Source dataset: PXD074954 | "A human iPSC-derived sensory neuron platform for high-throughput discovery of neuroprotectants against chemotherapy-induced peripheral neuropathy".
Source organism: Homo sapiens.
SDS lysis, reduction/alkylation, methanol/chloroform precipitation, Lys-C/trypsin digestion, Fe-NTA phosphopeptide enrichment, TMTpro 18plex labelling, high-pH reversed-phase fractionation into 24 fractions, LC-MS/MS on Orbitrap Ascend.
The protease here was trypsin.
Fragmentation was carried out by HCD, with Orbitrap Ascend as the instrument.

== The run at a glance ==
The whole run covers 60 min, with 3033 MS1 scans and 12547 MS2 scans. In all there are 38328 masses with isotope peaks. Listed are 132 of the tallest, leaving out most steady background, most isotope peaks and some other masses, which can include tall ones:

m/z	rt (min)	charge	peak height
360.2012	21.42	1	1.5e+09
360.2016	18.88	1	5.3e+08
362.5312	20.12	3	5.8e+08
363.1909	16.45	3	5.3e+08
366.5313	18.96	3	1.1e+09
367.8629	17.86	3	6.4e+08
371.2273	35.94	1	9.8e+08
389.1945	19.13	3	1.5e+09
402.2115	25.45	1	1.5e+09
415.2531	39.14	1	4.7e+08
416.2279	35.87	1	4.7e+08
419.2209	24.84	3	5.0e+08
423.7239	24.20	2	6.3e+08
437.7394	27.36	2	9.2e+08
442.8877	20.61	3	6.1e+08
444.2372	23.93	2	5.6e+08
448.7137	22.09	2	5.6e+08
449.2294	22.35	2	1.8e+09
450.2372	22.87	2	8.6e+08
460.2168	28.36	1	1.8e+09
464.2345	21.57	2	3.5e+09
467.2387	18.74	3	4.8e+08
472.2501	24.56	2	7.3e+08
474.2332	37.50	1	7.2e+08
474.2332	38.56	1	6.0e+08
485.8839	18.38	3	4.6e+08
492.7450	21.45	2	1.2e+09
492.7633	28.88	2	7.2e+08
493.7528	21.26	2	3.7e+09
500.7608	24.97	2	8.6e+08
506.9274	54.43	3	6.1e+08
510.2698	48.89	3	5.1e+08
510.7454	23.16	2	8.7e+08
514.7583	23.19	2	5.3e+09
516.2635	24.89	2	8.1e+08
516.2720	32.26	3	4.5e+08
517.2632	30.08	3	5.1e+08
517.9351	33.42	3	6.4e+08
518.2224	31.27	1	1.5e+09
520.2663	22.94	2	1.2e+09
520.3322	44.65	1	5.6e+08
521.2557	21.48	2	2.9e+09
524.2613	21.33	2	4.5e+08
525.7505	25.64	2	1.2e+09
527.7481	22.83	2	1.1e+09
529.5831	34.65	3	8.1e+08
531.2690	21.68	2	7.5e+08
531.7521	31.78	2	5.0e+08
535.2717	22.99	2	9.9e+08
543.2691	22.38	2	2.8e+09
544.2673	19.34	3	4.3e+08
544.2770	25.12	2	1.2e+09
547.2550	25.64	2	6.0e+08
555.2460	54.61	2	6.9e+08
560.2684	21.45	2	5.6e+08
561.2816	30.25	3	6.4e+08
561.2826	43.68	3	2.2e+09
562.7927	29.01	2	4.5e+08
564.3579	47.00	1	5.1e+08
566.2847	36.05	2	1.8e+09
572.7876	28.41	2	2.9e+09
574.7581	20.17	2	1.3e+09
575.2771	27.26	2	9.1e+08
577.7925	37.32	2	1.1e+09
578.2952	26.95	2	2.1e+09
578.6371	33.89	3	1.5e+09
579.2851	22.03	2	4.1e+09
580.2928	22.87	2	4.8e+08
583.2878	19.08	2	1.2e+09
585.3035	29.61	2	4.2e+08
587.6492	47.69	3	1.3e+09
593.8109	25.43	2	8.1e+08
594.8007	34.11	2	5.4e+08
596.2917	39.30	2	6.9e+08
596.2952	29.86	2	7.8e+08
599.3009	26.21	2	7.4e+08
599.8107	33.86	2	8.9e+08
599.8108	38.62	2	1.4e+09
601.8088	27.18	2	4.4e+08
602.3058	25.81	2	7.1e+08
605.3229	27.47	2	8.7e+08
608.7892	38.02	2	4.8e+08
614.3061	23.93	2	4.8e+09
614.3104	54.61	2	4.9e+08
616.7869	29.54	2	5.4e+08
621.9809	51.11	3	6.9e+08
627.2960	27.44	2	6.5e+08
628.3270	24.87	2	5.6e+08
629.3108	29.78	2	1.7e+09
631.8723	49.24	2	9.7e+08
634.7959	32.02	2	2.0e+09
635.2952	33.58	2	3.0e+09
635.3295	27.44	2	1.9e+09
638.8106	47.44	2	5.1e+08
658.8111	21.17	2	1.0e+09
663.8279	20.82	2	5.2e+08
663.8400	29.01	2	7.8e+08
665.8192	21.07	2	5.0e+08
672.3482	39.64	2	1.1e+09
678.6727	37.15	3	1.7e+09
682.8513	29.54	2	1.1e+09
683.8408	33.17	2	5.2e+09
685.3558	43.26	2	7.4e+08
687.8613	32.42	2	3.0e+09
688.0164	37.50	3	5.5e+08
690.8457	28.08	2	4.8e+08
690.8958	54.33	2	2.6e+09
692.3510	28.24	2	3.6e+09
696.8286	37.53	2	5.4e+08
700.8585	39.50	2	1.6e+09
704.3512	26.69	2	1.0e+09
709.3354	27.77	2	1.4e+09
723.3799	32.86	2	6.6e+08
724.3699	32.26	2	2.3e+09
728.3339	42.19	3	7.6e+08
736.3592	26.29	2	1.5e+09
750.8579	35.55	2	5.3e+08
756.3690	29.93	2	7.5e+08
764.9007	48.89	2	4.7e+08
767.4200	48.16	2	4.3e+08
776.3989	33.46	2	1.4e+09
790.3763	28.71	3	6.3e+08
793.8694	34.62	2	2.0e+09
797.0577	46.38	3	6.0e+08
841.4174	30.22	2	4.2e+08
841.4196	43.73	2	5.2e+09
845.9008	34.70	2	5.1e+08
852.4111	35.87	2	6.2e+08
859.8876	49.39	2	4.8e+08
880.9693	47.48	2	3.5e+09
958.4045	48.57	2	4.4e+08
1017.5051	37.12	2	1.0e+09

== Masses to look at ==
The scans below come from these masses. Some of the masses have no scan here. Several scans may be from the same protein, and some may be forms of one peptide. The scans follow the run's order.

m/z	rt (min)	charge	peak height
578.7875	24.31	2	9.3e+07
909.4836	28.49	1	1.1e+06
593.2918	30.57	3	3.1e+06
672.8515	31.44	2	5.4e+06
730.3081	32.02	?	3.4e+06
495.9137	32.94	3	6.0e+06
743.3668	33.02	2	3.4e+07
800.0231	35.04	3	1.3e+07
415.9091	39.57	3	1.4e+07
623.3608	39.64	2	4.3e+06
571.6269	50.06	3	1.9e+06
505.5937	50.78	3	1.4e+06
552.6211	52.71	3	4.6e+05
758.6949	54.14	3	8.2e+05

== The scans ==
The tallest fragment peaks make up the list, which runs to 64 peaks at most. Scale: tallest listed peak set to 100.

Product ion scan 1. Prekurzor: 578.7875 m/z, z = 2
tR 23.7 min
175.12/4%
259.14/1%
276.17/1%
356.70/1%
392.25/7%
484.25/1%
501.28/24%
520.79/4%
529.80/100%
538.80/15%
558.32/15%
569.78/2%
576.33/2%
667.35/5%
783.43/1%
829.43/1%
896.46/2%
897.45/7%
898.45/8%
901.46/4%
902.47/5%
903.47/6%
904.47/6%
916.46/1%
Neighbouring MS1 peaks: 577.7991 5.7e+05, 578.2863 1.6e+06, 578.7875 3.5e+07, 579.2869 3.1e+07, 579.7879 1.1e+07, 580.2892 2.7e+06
Peptide matches:
1) [+304.2071]-SPS[+79.9663]PGATR 99%
Source protein: Striated muscle preferentially expressed protein kinase (SPEG, Q15772)
Annotation:
175.12/4% y_1
259.14/1% y_2-NH3
276.17/1% y_2
356.70/1% unassigned
392.25/7% b_1
484.25/1% y_5-NH3
501.28/24% y_5
520.79/4% unassigned
529.80/100% precursor-H3PO4++
538.80/15% unassigned
558.32/15% b_3-H3PO4
569.78/2% precursor-H2O++
576.33/2% unassigned
667.35/5% y_7-H3PO4
783.43/1% b_6-H3PO4
829.43/1% unassigned
896.46/2% unassigned
897.45/7% unassigned
898.45/8% unassigned
901.46/4% unassigned
902.47/5% unassigned
903.47/6% unassigned
904.47/6% unassigned
916.46/1% unassigned

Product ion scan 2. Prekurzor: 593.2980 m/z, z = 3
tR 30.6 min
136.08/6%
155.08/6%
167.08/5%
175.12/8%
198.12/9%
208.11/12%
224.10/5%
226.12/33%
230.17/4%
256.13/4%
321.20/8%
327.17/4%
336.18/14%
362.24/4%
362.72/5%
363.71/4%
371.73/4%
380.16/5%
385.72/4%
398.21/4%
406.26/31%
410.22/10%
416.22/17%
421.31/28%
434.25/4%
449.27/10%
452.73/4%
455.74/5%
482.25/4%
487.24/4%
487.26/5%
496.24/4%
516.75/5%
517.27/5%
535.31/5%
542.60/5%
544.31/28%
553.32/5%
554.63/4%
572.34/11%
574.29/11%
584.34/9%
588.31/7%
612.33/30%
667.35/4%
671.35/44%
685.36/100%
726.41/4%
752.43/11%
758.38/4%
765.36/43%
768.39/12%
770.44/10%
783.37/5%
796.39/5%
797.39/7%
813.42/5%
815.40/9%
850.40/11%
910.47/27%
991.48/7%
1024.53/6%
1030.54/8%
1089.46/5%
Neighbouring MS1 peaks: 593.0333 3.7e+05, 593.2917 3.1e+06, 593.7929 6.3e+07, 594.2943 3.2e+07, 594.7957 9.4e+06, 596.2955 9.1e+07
Peptide matches:
1) [+304.2071]-TPS[+79.9663]PTPQPTSPQR 90%
2) [+304.2071]-TPSPT[+79.9663]PQPTSPQR 5%
These differ only in where the modification sits.
Source protein: Microtubule-associated serine/threonine-protein kinase 4 (MAST4, O15021)
Annotation, taking the likeliest candidate:
136.08/6% unassigned
155.08/6% unassigned
167.08/5% unassigned
175.12/8% y_1
198.12/9% unassigned
208.11/12% unassigned
224.10/5% unassigned
226.12/33% unassigned
230.17/4% unassigned
256.13/4% unassigned
321.20/8% unassigned
327.17/4% unassigned
336.18/14% unassigned
362.24/4% unassigned
362.72/5% unassigned
363.71/4% unassigned
371.73/4% unassigned
380.16/5% unassigned
385.72/4% unassigned
398.21/4% y_7-H2O++
406.26/31% b_1
410.22/10% unassigned
416.22/17% unassigned
421.31/28% unassigned
434.25/4% unassigned
449.27/10% unassigned
452.73/4% unassigned
455.74/5% y_8++
482.25/4% unassigned
487.24/4% unassigned
487.26/5% y_4
496.24/4% unassigned
516.75/5% unassigned
517.27/5% unassigned
535.31/5% unassigned
542.60/5% unassigned
544.31/28% unassigned
553.32/5% unassigned
554.63/4% unassigned
572.34/11% b_3-H3PO4
574.29/11% unassigned
584.34/9% unassigned
588.31/7% y_5
612.33/30% unassigned
667.35/4% y_6-H2O
671.35/44% unassigned
685.36/100% y_6
726.41/4% unassigned
752.43/11% unassigned
758.38/4% unassigned
765.36/43% unassigned
768.39/12% unassigned
770.44/10% b_5-H3PO4
783.37/5% unassigned
796.39/5% y_7-NH3
797.39/7% unassigned
813.42/5% y_7
815.40/9% unassigned
850.40/11% b_5-H2O
910.47/27% y_8
991.48/7% unassigned
1024.53/6% unassigned
1030.54/8% unassigned
1089.46/5% unassigned

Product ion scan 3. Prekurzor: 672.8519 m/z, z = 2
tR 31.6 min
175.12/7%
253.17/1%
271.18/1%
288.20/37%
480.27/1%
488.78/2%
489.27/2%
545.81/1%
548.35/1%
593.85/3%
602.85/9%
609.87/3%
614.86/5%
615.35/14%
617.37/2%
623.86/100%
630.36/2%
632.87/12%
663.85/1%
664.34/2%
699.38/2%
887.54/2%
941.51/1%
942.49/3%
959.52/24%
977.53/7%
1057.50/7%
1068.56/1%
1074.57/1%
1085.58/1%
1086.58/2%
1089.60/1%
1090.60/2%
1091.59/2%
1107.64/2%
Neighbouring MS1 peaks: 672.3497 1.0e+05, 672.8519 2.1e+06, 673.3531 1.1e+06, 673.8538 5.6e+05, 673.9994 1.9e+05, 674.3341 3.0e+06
Peptide matches:
1) [+304.2071]-SRS[+79.9663]VQDLR 98%
Source protein: Striated muscle preferentially expressed protein kinase (SPEG, Q15772)
Annotation:
175.12/7% y_1
253.17/1% unassigned
271.18/1% y_2-NH3
288.20/37% y_2
480.27/1% b_6-H3PO4++
488.78/2% unassigned
489.27/2% unassigned
545.81/1% unassigned
548.35/1% b_2
593.85/3% unassigned
602.85/9% unassigned
609.87/3% unassigned
614.86/5% unassigned
615.35/14% unassigned
617.37/2% b_3-H3PO4
623.86/100% precursor-H3PO4++
630.36/2% y_5
632.87/12% unassigned
663.85/1% precursor-H2O++
664.34/2% precursor-NH3++
699.38/2% y_6-H3PO4
887.54/2% unassigned
941.51/1% unassigned
942.49/3% unassigned
959.52/24% b_6-H3PO4
977.53/7% unassigned
1057.50/7% b_6
1068.56/1% unassigned
1074.57/1% unassigned
1085.58/1% unassigned
1086.58/2% unassigned
1089.60/1% unassigned
1090.60/2% unassigned
1091.59/2% unassigned
1107.64/2% unassigned

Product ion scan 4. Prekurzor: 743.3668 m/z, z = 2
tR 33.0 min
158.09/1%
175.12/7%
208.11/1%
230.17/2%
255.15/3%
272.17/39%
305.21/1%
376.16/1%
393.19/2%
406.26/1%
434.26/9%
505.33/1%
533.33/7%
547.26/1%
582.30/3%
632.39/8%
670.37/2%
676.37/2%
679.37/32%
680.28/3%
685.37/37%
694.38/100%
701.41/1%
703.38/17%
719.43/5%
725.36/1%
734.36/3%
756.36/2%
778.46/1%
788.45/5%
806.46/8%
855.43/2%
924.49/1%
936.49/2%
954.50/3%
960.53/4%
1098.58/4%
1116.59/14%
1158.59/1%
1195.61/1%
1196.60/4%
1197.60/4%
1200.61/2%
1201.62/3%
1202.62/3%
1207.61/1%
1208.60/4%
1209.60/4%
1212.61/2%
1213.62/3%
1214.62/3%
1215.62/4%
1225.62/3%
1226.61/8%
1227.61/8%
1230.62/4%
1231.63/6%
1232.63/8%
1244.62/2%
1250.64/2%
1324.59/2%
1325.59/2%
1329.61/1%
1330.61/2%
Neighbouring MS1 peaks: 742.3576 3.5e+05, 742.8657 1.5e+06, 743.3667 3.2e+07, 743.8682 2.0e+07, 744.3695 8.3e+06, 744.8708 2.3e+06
Peptide matches:
1) [+304.2071]-EVVSSPGSS[+79.9663]PR 95%
Source protein: Striated muscle preferentially expressed protein kinase (SPEG, Q15772)
Annotation:
158.09/1% y_1-NH3
175.12/7% y_1
208.11/1% unassigned
230.17/2% unassigned
255.15/3% y_2-NH3
272.17/39% y_2
305.21/1% cleaved tag
376.16/1% unassigned
393.19/2% unassigned
406.26/1% a_1
434.26/9% b_1
505.33/1% a_2
533.33/7% b_2
547.26/1% unassigned
582.30/3% y_6-H3PO4
632.39/8% b_3
670.37/2% unassigned
676.37/2% unassigned
679.37/32% unassigned
680.28/3% y_6
685.37/37% unassigned
694.38/100% precursor-H3PO4++
701.41/1% b_4-H2O
703.38/17% unassigned
719.43/5% b_4
725.36/1% unassigned
734.36/3% precursor-H2O++
756.36/2% y_8-H3PO4
778.46/1% a_5
788.45/5% b_5-H2O
806.46/8% b_5
855.43/2% y_9-H3PO4
924.49/1% unassigned
936.49/2% unassigned
954.50/3% y_10-H3PO4
960.53/4% b_7
1098.58/4% unassigned
1116.59/14% b_9-H3PO4
1158.59/1% unassigned
1195.61/1% unassigned
1196.60/4% unassigned
1197.60/4% unassigned
1200.61/2% unassigned
1201.62/3% unassigned
1202.62/3% unassigned
1207.61/1% unassigned
1208.60/4% unassigned
1209.60/4% unassigned
1212.61/2% unassigned
1213.62/3% unassigned
1214.62/3% unassigned
1215.62/4% unassigned
1225.62/3% unassigned
1226.61/8% unassigned
1227.61/8% unassigned
1230.62/4% unassigned
1231.63/6% unassigned
1232.63/8% unassigned
1244.62/2% unassigned
1250.64/2% unassigned
1324.59/2% unassigned
1325.59/2% unassigned
1329.61/1% unassigned
1330.61/2% unassigned

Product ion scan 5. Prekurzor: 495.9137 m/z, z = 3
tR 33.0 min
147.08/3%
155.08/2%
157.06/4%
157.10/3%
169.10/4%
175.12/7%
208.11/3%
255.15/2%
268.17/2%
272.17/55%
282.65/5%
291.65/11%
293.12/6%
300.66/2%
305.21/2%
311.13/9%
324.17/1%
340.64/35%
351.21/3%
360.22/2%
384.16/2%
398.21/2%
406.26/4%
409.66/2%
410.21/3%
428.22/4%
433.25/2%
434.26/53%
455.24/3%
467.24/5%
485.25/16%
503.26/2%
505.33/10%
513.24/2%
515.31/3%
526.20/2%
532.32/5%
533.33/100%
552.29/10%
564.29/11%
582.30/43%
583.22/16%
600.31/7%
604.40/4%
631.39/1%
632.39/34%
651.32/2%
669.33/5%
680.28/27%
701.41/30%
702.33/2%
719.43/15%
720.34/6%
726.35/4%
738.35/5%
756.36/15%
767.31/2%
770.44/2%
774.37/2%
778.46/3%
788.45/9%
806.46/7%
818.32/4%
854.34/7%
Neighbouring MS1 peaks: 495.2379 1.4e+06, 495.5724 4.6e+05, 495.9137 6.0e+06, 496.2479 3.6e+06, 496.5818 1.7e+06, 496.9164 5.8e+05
The same neutral mass as scan 4, in a different charge state and at about the same time. The peaks in common include that scan's b_1, b_2, b_3, b_4, b_5, y_1, y_2 and y_6.
Peptide matches:
1) [+304.2071]-EVVSSPGSS[+79.9663]PR 90%
2) [+304.2071]-EVVSSPGS[+79.9663]SPR 5%
These differ only in where the modification sits.
Source protein: Striated muscle preferentially expressed protein kinase (SPEG, Q15772)
Annotation, taking the likeliest candidate:
147.08/3% unassigned
155.08/2% PG internal
157.06/4% unassigned
157.10/3% unassigned
169.10/4% unassigned
175.12/7% y_1
208.11/3% unassigned
255.15/2% y_2-NH3
268.17/2% unassigned
272.17/55% y_2
282.65/5% unassigned
291.65/11% y_6-H3PO4++
293.12/6% unassigned
300.66/2% unassigned
305.21/2% cleaved tag
311.13/9% unassigned
324.17/1% unassigned
340.64/35% y_6++
351.21/3% unassigned
360.22/2% unassigned
384.16/2% y_7++
398.21/2% unassigned
406.26/4% a_1
409.66/2% unassigned
410.21/3% unassigned
428.22/4% y_4-H3PO4
433.25/2% unassigned
434.26/53% b_1
455.24/3% unassigned
467.24/5% unassigned
485.25/16% y_5-H3PO4
503.26/2% unassigned
505.33/10% a_2
513.24/2% unassigned
515.31/3% b_2-H2O
526.20/2% y_4
532.32/5% unassigned
533.33/100% b_2
552.29/10% unassigned
564.29/11% unassigned
582.30/43% y_6-H3PO4
583.22/16% y_5
600.31/7% unassigned
604.40/4% a_3
631.39/1% unassigned
632.39/34% b_3
651.32/2% unassigned
669.33/5% y_7-H3PO4
680.28/27% y_6
701.41/30% b_4-H2O
702.33/2% unassigned
719.43/15% b_4
720.34/6% unassigned
726.35/4% unassigned
738.35/5% unassigned
756.36/15% y_8-H3PO4
767.31/2% y_7
770.44/2% unassigned
774.37/2% unassigned
778.46/3% a_5
788.45/9% b_5-H2O
806.46/7% b_5
818.32/4% unassigned
854.34/7% y_8

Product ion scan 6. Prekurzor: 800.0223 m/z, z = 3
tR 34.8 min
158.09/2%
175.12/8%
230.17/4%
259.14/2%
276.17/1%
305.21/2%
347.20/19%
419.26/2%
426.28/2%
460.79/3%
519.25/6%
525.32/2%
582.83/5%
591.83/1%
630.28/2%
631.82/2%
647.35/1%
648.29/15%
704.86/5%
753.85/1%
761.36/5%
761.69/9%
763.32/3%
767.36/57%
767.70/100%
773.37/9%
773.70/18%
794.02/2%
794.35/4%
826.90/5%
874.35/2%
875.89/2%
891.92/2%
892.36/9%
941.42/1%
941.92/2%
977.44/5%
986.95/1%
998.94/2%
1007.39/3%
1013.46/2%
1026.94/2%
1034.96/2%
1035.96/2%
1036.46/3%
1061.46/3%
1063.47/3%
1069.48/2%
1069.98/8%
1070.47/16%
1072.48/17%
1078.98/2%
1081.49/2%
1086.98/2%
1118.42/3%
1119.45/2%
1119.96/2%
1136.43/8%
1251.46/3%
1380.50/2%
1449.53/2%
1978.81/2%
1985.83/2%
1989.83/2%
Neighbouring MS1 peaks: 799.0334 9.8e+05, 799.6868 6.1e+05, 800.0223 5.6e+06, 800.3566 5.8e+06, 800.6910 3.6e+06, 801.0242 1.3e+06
Peptide matches:
1) [+304.2071]-NK[+304.2071]S[+79.9663]EDEDEDEGDATR 99%
Source protein: Iroquois-class homeodomain protein IRX-2 (IRX2, Q9BZI1)
Annotation:
158.09/2% y_1-NH3
175.12/8% y_1
230.17/4% unassigned
259.14/2% y_2-NH3
276.17/1% y_2
305.21/2% cleaved tag
347.20/19% y_3
419.26/2% b_1
426.28/2% b_2++
460.79/3% b_3-H3PO4++
519.25/6% y_5
525.32/2% b_4-H3PO4++
582.83/5% b_5-H3PO4++
591.83/1% unassigned
630.28/2% y_6-H2O
631.82/2% b_5++
647.35/1% b_6-H3PO4++
648.29/15% y_6
704.86/5% b_7-H3PO4++
753.85/1% b_7++
761.36/5% unassigned
761.69/9% unassigned
763.32/3% y_7
767.36/57% precursor-H3PO4+++
767.70/100% precursor-H3PO4+++ iso1
773.37/9% unassigned
773.70/18% unassigned
794.02/2% precursor-H2O+++
794.35/4% precursor-NH3+++
826.90/5% b_9-H3PO4++
874.35/2% y_8-H2O
875.89/2% b_9++
891.92/2% unassigned
892.36/9% y_8
941.42/1% y_14-H3PO4++
941.92/2% y_14-H3PO4++ iso1
977.44/5% b_12-H3PO4++
986.95/1% unassigned
998.94/2% unassigned
1007.39/3% y_9
1013.46/2% unassigned
1026.94/2% unassigned
1034.96/2% unassigned
1035.96/2% unassigned
1036.46/3% unassigned
1061.46/3% unassigned
1063.47/3% unassigned
1069.48/2% unassigned
1069.98/8% unassigned
1070.47/16% unassigned
1072.48/17% unassigned
1078.98/2% unassigned
1081.49/2% unassigned
1086.98/2% unassigned
1118.42/3% y_10-H2O
1119.45/2% unassigned
1119.96/2% unassigned
1136.43/8% y_10
1251.46/3% y_11
1380.50/2% y_12
1449.53/2% y_13-H3PO4
1978.81/2% unassigned
1985.83/2% unassigned
1989.83/2% unassigned

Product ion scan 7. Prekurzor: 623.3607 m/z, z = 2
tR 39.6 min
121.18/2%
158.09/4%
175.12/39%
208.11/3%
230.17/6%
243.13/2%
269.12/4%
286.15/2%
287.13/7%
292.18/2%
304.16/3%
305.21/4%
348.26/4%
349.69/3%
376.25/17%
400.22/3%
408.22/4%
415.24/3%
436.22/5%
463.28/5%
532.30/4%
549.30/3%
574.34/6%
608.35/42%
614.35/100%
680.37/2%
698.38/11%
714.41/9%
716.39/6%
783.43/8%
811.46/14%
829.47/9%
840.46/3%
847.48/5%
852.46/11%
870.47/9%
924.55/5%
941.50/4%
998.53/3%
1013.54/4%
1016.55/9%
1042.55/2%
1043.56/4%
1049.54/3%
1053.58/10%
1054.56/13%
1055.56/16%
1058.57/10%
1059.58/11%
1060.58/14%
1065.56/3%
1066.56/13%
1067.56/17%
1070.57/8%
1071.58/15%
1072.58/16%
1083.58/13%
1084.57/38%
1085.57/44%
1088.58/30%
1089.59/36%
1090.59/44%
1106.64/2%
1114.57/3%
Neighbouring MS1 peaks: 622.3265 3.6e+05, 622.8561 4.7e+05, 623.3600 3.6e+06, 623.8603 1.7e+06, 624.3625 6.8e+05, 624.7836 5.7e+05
Peptide matches:
1) [+304.2071]-TFYIIER 85%
Source protein: Trafficking protein particle complex subunit 5 (TRAPPC5, Q8IUR0)
Annotation:
121.18/2% unassigned
158.09/4% y_1-NH3
175.12/39% y_1
208.11/3% unassigned
230.17/6% unassigned
243.13/2% unassigned
269.12/4% unassigned
286.15/2% y_2-H2O
287.13/7% y_2-NH3
292.18/2% unassigned
304.16/3% y_2
305.21/4% cleaved tag
348.26/4% unassigned
349.69/3% unassigned
376.25/17% unassigned
400.22/3% y_3-NH3
408.22/4% unassigned
415.24/3% unassigned
436.22/5% unassigned
463.28/5% unassigned
532.30/4% unassigned
549.30/3% unassigned
574.34/6% unassigned
608.35/42% unassigned
614.35/100% precursor-H2O++
680.37/2% unassigned
698.38/11% b_3-H2O
714.41/9% unassigned
716.39/6% b_3
783.43/8% unassigned
811.46/14% b_4-H2O
829.47/9% b_4
840.46/3% y_6
847.48/5% unassigned
852.46/11% unassigned
870.47/9% unassigned
924.55/5% b_5-H2O
941.50/4% unassigned
998.53/3% unassigned
1013.54/4% unassigned
1016.55/9% unassigned
1042.55/2% unassigned
1043.56/4% unassigned
1049.54/3% unassigned
1053.58/10% b_6-H2O
1054.56/13% unassigned
1055.56/16% unassigned
1058.57/10% unassigned
1059.58/11% unassigned
1060.58/14% unassigned
1065.56/3% unassigned
1066.56/13% unassigned
1067.56/17% unassigned
1070.57/8% unassigned
1071.58/15% unassigned
1072.58/16% unassigned
1083.58/13% unassigned
1084.57/38% unassigned
1085.57/44% unassigned
1088.58/30% unassigned
1089.59/36% unassigned
1090.59/44% unassigned
1106.64/2% unassigned
1114.57/3% unassigned

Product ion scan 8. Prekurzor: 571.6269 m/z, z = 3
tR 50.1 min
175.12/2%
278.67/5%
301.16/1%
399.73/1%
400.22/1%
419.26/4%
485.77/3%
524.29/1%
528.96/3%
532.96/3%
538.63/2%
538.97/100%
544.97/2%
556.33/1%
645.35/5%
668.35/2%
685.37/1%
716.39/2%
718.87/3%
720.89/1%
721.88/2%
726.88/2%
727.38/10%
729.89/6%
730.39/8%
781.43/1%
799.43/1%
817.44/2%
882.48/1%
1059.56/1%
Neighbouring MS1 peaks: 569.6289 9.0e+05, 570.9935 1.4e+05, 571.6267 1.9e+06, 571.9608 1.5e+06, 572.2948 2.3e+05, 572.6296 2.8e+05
Peptide matches:
1) [+304.2071]-GGPEATLEVRGS[+79.9663]R 99%
Source protein: Multidrug and toxin extrusion protein 1 (SLC47A1, Q96FL8)
Annotation:
175.12/2% y_1
278.67/5% y_5-H3PO4++
301.16/1% y_3-H3PO4
399.73/1% y_7-H3PO4++
400.22/1% unassigned
419.26/4% b_2
485.77/3% y_9-H3PO4++
524.29/1% unassigned
528.96/3% unassigned
532.96/3% unassigned
538.63/2% unassigned
538.97/100% precursor-H3PO4+++
544.97/2% unassigned
556.33/1% y_5-H3PO4
645.35/5% b_4
668.35/2% unassigned
685.37/1% y_6-H3PO4
716.39/2% b_5
718.87/3% unassigned
720.89/1% b_12-H3PO4++
721.88/2% unassigned
726.88/2% unassigned
727.38/10% unassigned
729.89/6% unassigned
730.39/8% unassigned
781.43/1% unassigned
799.43/1% b_6-H2O
817.44/2% b_6
882.48/1% unassigned
1059.56/1% b_8

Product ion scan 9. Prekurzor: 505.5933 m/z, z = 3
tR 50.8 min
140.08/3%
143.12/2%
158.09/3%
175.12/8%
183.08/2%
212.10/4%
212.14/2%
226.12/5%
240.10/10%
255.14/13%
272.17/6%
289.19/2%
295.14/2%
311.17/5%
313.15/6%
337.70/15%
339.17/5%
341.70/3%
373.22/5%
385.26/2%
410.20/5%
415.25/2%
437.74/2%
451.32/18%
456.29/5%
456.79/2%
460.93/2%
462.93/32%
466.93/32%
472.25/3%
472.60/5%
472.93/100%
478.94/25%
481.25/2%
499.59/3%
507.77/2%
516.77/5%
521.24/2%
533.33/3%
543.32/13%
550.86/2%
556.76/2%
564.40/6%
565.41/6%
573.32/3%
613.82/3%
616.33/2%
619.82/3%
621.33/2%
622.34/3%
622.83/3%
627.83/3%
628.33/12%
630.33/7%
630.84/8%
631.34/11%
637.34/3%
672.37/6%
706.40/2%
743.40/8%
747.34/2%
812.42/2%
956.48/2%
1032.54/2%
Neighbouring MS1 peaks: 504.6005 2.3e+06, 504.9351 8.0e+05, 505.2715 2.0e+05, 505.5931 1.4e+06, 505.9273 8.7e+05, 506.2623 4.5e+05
Peptide matches:
1) [+304.2071]-RGSS[+79.9663]AESALPR 90%
2) [+304.2071]-RGS[+79.9663]SAESALPR 10%
These differ only in where the modification sits.
Source protein: Striated muscle preferentially expressed protein kinase (SPEG, Q15772)
Annotation, taking the likeliest candidate:
140.08/3% unassigned
143.12/2% unassigned
158.09/3% y_1-NH3
175.12/8% y_1
183.08/2% unassigned
212.10/4% unassigned
212.14/2% unassigned
226.12/5% unassigned
240.10/10% unassigned
255.14/13% y_2-NH3
272.17/6% y_2
289.19/2% unassigned
295.14/2% unassigned
311.17/5% unassigned
313.15/6% unassigned
337.70/15% b_4-H3PO4++
339.17/5% unassigned
341.70/3% unassigned
373.22/5% b_5-H3PO4++
385.26/2% y_3
410.20/5% unassigned
415.25/2% unassigned
437.74/2% b_6-H3PO4++
451.32/18% unassigned
456.29/5% y_4
456.79/2% unassigned
460.93/2% unassigned
462.93/32% unassigned
466.93/32% unassigned
472.25/3% unassigned
472.60/5% unassigned
472.93/100% precursor-H3PO4+++
478.94/25% unassigned
481.25/2% b_7-H3PO4++
499.59/3% precursor-H2O+++
507.77/2% unassigned
516.77/5% b_8-H3PO4++
521.24/2% b_7-H2O++
533.33/3% unassigned
543.32/13% y_5
550.86/2% unassigned
556.76/2% b_8-H2O++
564.40/6% unassigned
565.41/6% unassigned
573.32/3% b_9-H3PO4++
613.82/3% unassigned
616.33/2% unassigned
619.82/3% unassigned
621.33/2% unassigned
622.34/3% unassigned
622.83/3% unassigned
627.83/3% unassigned
628.33/12% unassigned
630.33/7% unassigned
630.84/8% unassigned
631.34/11% unassigned
637.34/3% unassigned
672.37/6% y_6
706.40/2% unassigned
743.40/8% y_7
747.34/2% unassigned
812.42/2% y_8-H3PO4
956.48/2% y_10-H3PO4
1032.54/2% b_8-H3PO4

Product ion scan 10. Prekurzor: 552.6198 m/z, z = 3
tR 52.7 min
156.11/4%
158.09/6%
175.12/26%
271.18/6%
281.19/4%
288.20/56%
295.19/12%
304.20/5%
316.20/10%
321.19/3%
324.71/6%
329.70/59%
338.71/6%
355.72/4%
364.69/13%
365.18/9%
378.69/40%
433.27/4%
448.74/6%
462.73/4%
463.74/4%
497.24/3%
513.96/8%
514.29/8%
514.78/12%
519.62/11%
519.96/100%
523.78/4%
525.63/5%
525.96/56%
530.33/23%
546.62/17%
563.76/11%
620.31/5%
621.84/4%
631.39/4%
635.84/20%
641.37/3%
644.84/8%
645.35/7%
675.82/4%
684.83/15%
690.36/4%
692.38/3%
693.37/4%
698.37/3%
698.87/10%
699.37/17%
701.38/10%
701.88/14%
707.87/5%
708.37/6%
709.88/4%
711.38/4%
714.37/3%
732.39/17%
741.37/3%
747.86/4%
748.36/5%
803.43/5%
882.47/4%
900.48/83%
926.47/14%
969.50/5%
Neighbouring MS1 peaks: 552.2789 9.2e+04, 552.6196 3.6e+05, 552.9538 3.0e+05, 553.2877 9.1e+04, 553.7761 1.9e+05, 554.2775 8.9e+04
Peptide matches:
1) [+304.2071]-QRS[+79.9663]PASDLELR 99%
Source protein: Striated muscle preferentially expressed protein kinase (SPEG, Q15772)
Annotation:
156.11/4% unassigned
158.09/6% y_1-NH3
175.12/26% y_1
271.18/6% y_2-NH3
281.19/4% unassigned
288.20/56% y_2
295.19/12% b_2++
304.20/5% unassigned
316.20/10% unassigned
321.19/3% unassigned
324.71/6% unassigned
329.70/59% b_3-H3PO4++
338.71/6% unassigned
355.72/4% unassigned
364.69/13% unassigned
365.18/9% unassigned
378.69/40% b_3++
433.27/4% b_1
448.74/6% unassigned
462.73/4% b_5++
463.74/4% unassigned
497.24/3% b_6-H2O++
513.96/8% unassigned
514.29/8% unassigned
514.78/12% b_7-H3PO4++
519.62/11% unassigned
519.96/100% precursor-H3PO4+++
523.78/4% unassigned
525.63/5% unassigned
525.96/56% unassigned
530.33/23% y_4
546.62/17% precursor-H2O+++
563.76/11% b_7++
620.31/5% b_8++
621.84/4% unassigned
631.39/4% unassigned
635.84/20% b_9-H3PO4++
641.37/3% unassigned
644.84/8% unassigned
645.35/7% y_5
675.82/4% b_9-H2O++
684.83/15% b_9++
690.36/4% unassigned
692.38/3% b_10-H3PO4++
693.37/4% unassigned
698.37/3% unassigned
698.87/10% unassigned
699.37/17% unassigned
701.38/10% unassigned
701.88/14% unassigned
707.87/5% unassigned
708.37/6% unassigned
709.88/4% unassigned
711.38/4% unassigned
714.37/3% y_6-H2O
732.39/17% y_6
741.37/3% b_10++
747.86/4% unassigned
748.36/5% unassigned
803.43/5% y_7
882.47/4% y_8-H2O
900.48/83% y_8
926.47/14% unassigned
969.50/5% y_9-H3PO4

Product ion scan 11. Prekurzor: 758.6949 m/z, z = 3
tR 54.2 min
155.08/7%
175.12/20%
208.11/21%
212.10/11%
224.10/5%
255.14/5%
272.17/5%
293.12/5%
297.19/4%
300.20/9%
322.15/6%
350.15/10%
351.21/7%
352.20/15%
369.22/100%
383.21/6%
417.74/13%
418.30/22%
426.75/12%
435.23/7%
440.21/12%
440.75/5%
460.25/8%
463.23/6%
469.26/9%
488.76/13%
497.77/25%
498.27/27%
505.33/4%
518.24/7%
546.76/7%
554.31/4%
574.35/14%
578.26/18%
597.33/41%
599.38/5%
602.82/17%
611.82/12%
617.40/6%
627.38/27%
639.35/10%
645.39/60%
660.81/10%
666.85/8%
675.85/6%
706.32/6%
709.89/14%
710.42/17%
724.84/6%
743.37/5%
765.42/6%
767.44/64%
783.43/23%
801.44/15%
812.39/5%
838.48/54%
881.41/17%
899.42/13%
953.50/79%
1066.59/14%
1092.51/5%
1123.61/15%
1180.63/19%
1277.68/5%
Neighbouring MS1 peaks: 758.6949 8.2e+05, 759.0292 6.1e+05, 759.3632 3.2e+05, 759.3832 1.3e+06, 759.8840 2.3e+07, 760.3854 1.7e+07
Peptide matches:
1) [+304.2071]-LSS[+79.9663]ASS[+79.9663]PGGLDAGLVEPPR 65%
2) [+304.2071]-LSS[+79.9663]AS[+79.9663]SPGGLDAGLVEPPR 30%
These differ only in where the modification sits.
Source protein: Neuronal PAS domain-containing protein 3 (NPAS3, Q8IXF0)
Annotation, taking the likeliest candidate:
155.08/7% PG internal
175.12/20% y_1
208.11/21% unassigned
212.10/11% PGG internal
224.10/5% unassigned
255.14/5% y_2-NH3
272.17/5% y_2
293.12/5% unassigned
297.19/4% unassigned
300.20/9% unassigned
322.15/6% unassigned
350.15/10% unassigned
351.21/7% y_3-H2O
352.20/15% y_3-NH3
369.22/100% y_3
383.21/6% unassigned
417.74/13% unassigned
418.30/22% b_1
426.75/12% unassigned
435.23/7% unassigned
440.21/12% PGGLD internal
440.75/5% unassigned
460.25/8% unassigned
463.23/6% unassigned
469.26/9% unassigned
488.76/13% unassigned
497.77/25% unassigned
498.27/27% y_4
505.33/4% b_2
518.24/7% unassigned
546.76/7% unassigned
554.31/4% unassigned
574.35/14% b_3-H3PO4
578.26/18% unassigned
597.33/41% y_5
599.38/5% unassigned
602.82/17% unassigned
611.82/12% unassigned
617.40/6% unassigned
627.38/27% unassigned
639.35/10% y_13++
645.39/60% b_4-H3PO4
660.81/10% unassigned
666.85/8% unassigned
675.85/6% unassigned
706.32/6% unassigned
709.89/14% unassigned
710.42/17% y_6
724.84/6% unassigned
743.37/5% b_4
765.42/6% unassigned
767.44/64% y_7
783.43/23% unassigned
801.44/15% unassigned
812.39/5% b_5-H2O
838.48/54% y_8
881.41/17% unassigned
899.42/13% b_6-H3PO4
953.50/79% y_9
1066.59/14% y_10
1092.51/5% unassigned
1123.61/15% y_11
1180.63/19% y_12
1277.68/5% y_13

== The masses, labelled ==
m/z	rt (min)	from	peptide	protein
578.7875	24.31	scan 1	[+304.2071]-SPS[+79.9663]PGATR	SPEG
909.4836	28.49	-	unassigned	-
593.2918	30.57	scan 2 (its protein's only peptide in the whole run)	[+304.2071]-TPS[+79.9663]PTPQPTSPQR (site uncertain)	MAST4 (rests on one peptide)
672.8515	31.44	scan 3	[+304.2071]-SRS[+79.9663]VQDLR	SPEG
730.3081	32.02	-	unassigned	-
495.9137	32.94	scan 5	[+304.2071]-EVVSSPGSS[+79.9663]PR (site uncertain)	SPEG
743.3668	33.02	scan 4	[+304.2071]-EVVSSPGSS[+79.9663]PR	SPEG
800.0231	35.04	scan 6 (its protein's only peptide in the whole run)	[+304.2071]-NK[+304.2071]S[+79.9663]EDEDEDEGDATR	IRX2 (rests on one peptide)
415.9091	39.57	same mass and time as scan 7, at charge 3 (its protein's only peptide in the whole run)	[+304.2071]-TFYIIER	TRAPPC5 (rests on one peptide)
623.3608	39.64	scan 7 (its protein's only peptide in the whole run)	[+304.2071]-TFYIIER	TRAPPC5 (rests on one peptide)
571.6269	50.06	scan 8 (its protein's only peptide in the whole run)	[+304.2071]-GGPEATLEVRGS[+79.9663]R	SLC47A1 (rests on one peptide)
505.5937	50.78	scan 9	[+304.2071]-RGSS[+79.9663]AESALPR (site uncertain)	SPEG
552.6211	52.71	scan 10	[+304.2071]-QRS[+79.9663]PASDLELR	SPEG
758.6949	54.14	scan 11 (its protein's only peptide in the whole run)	[+304.2071]-LSS[+79.9663]ASS[+79.9663]PGGLDAGLVEPPR (site uncertain)	NPAS3 (rests on one peptide)

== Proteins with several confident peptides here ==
- Scans 1, 3, 4, 5, 9 and 10: 5 peptides of Striated muscle preferentially expressed protein kinase (SPEG, Q15772). These scans cover residues 483-493, 2012-2022, 2045-2052, 2391-2398 and 2937-2947 of its 3267 residues.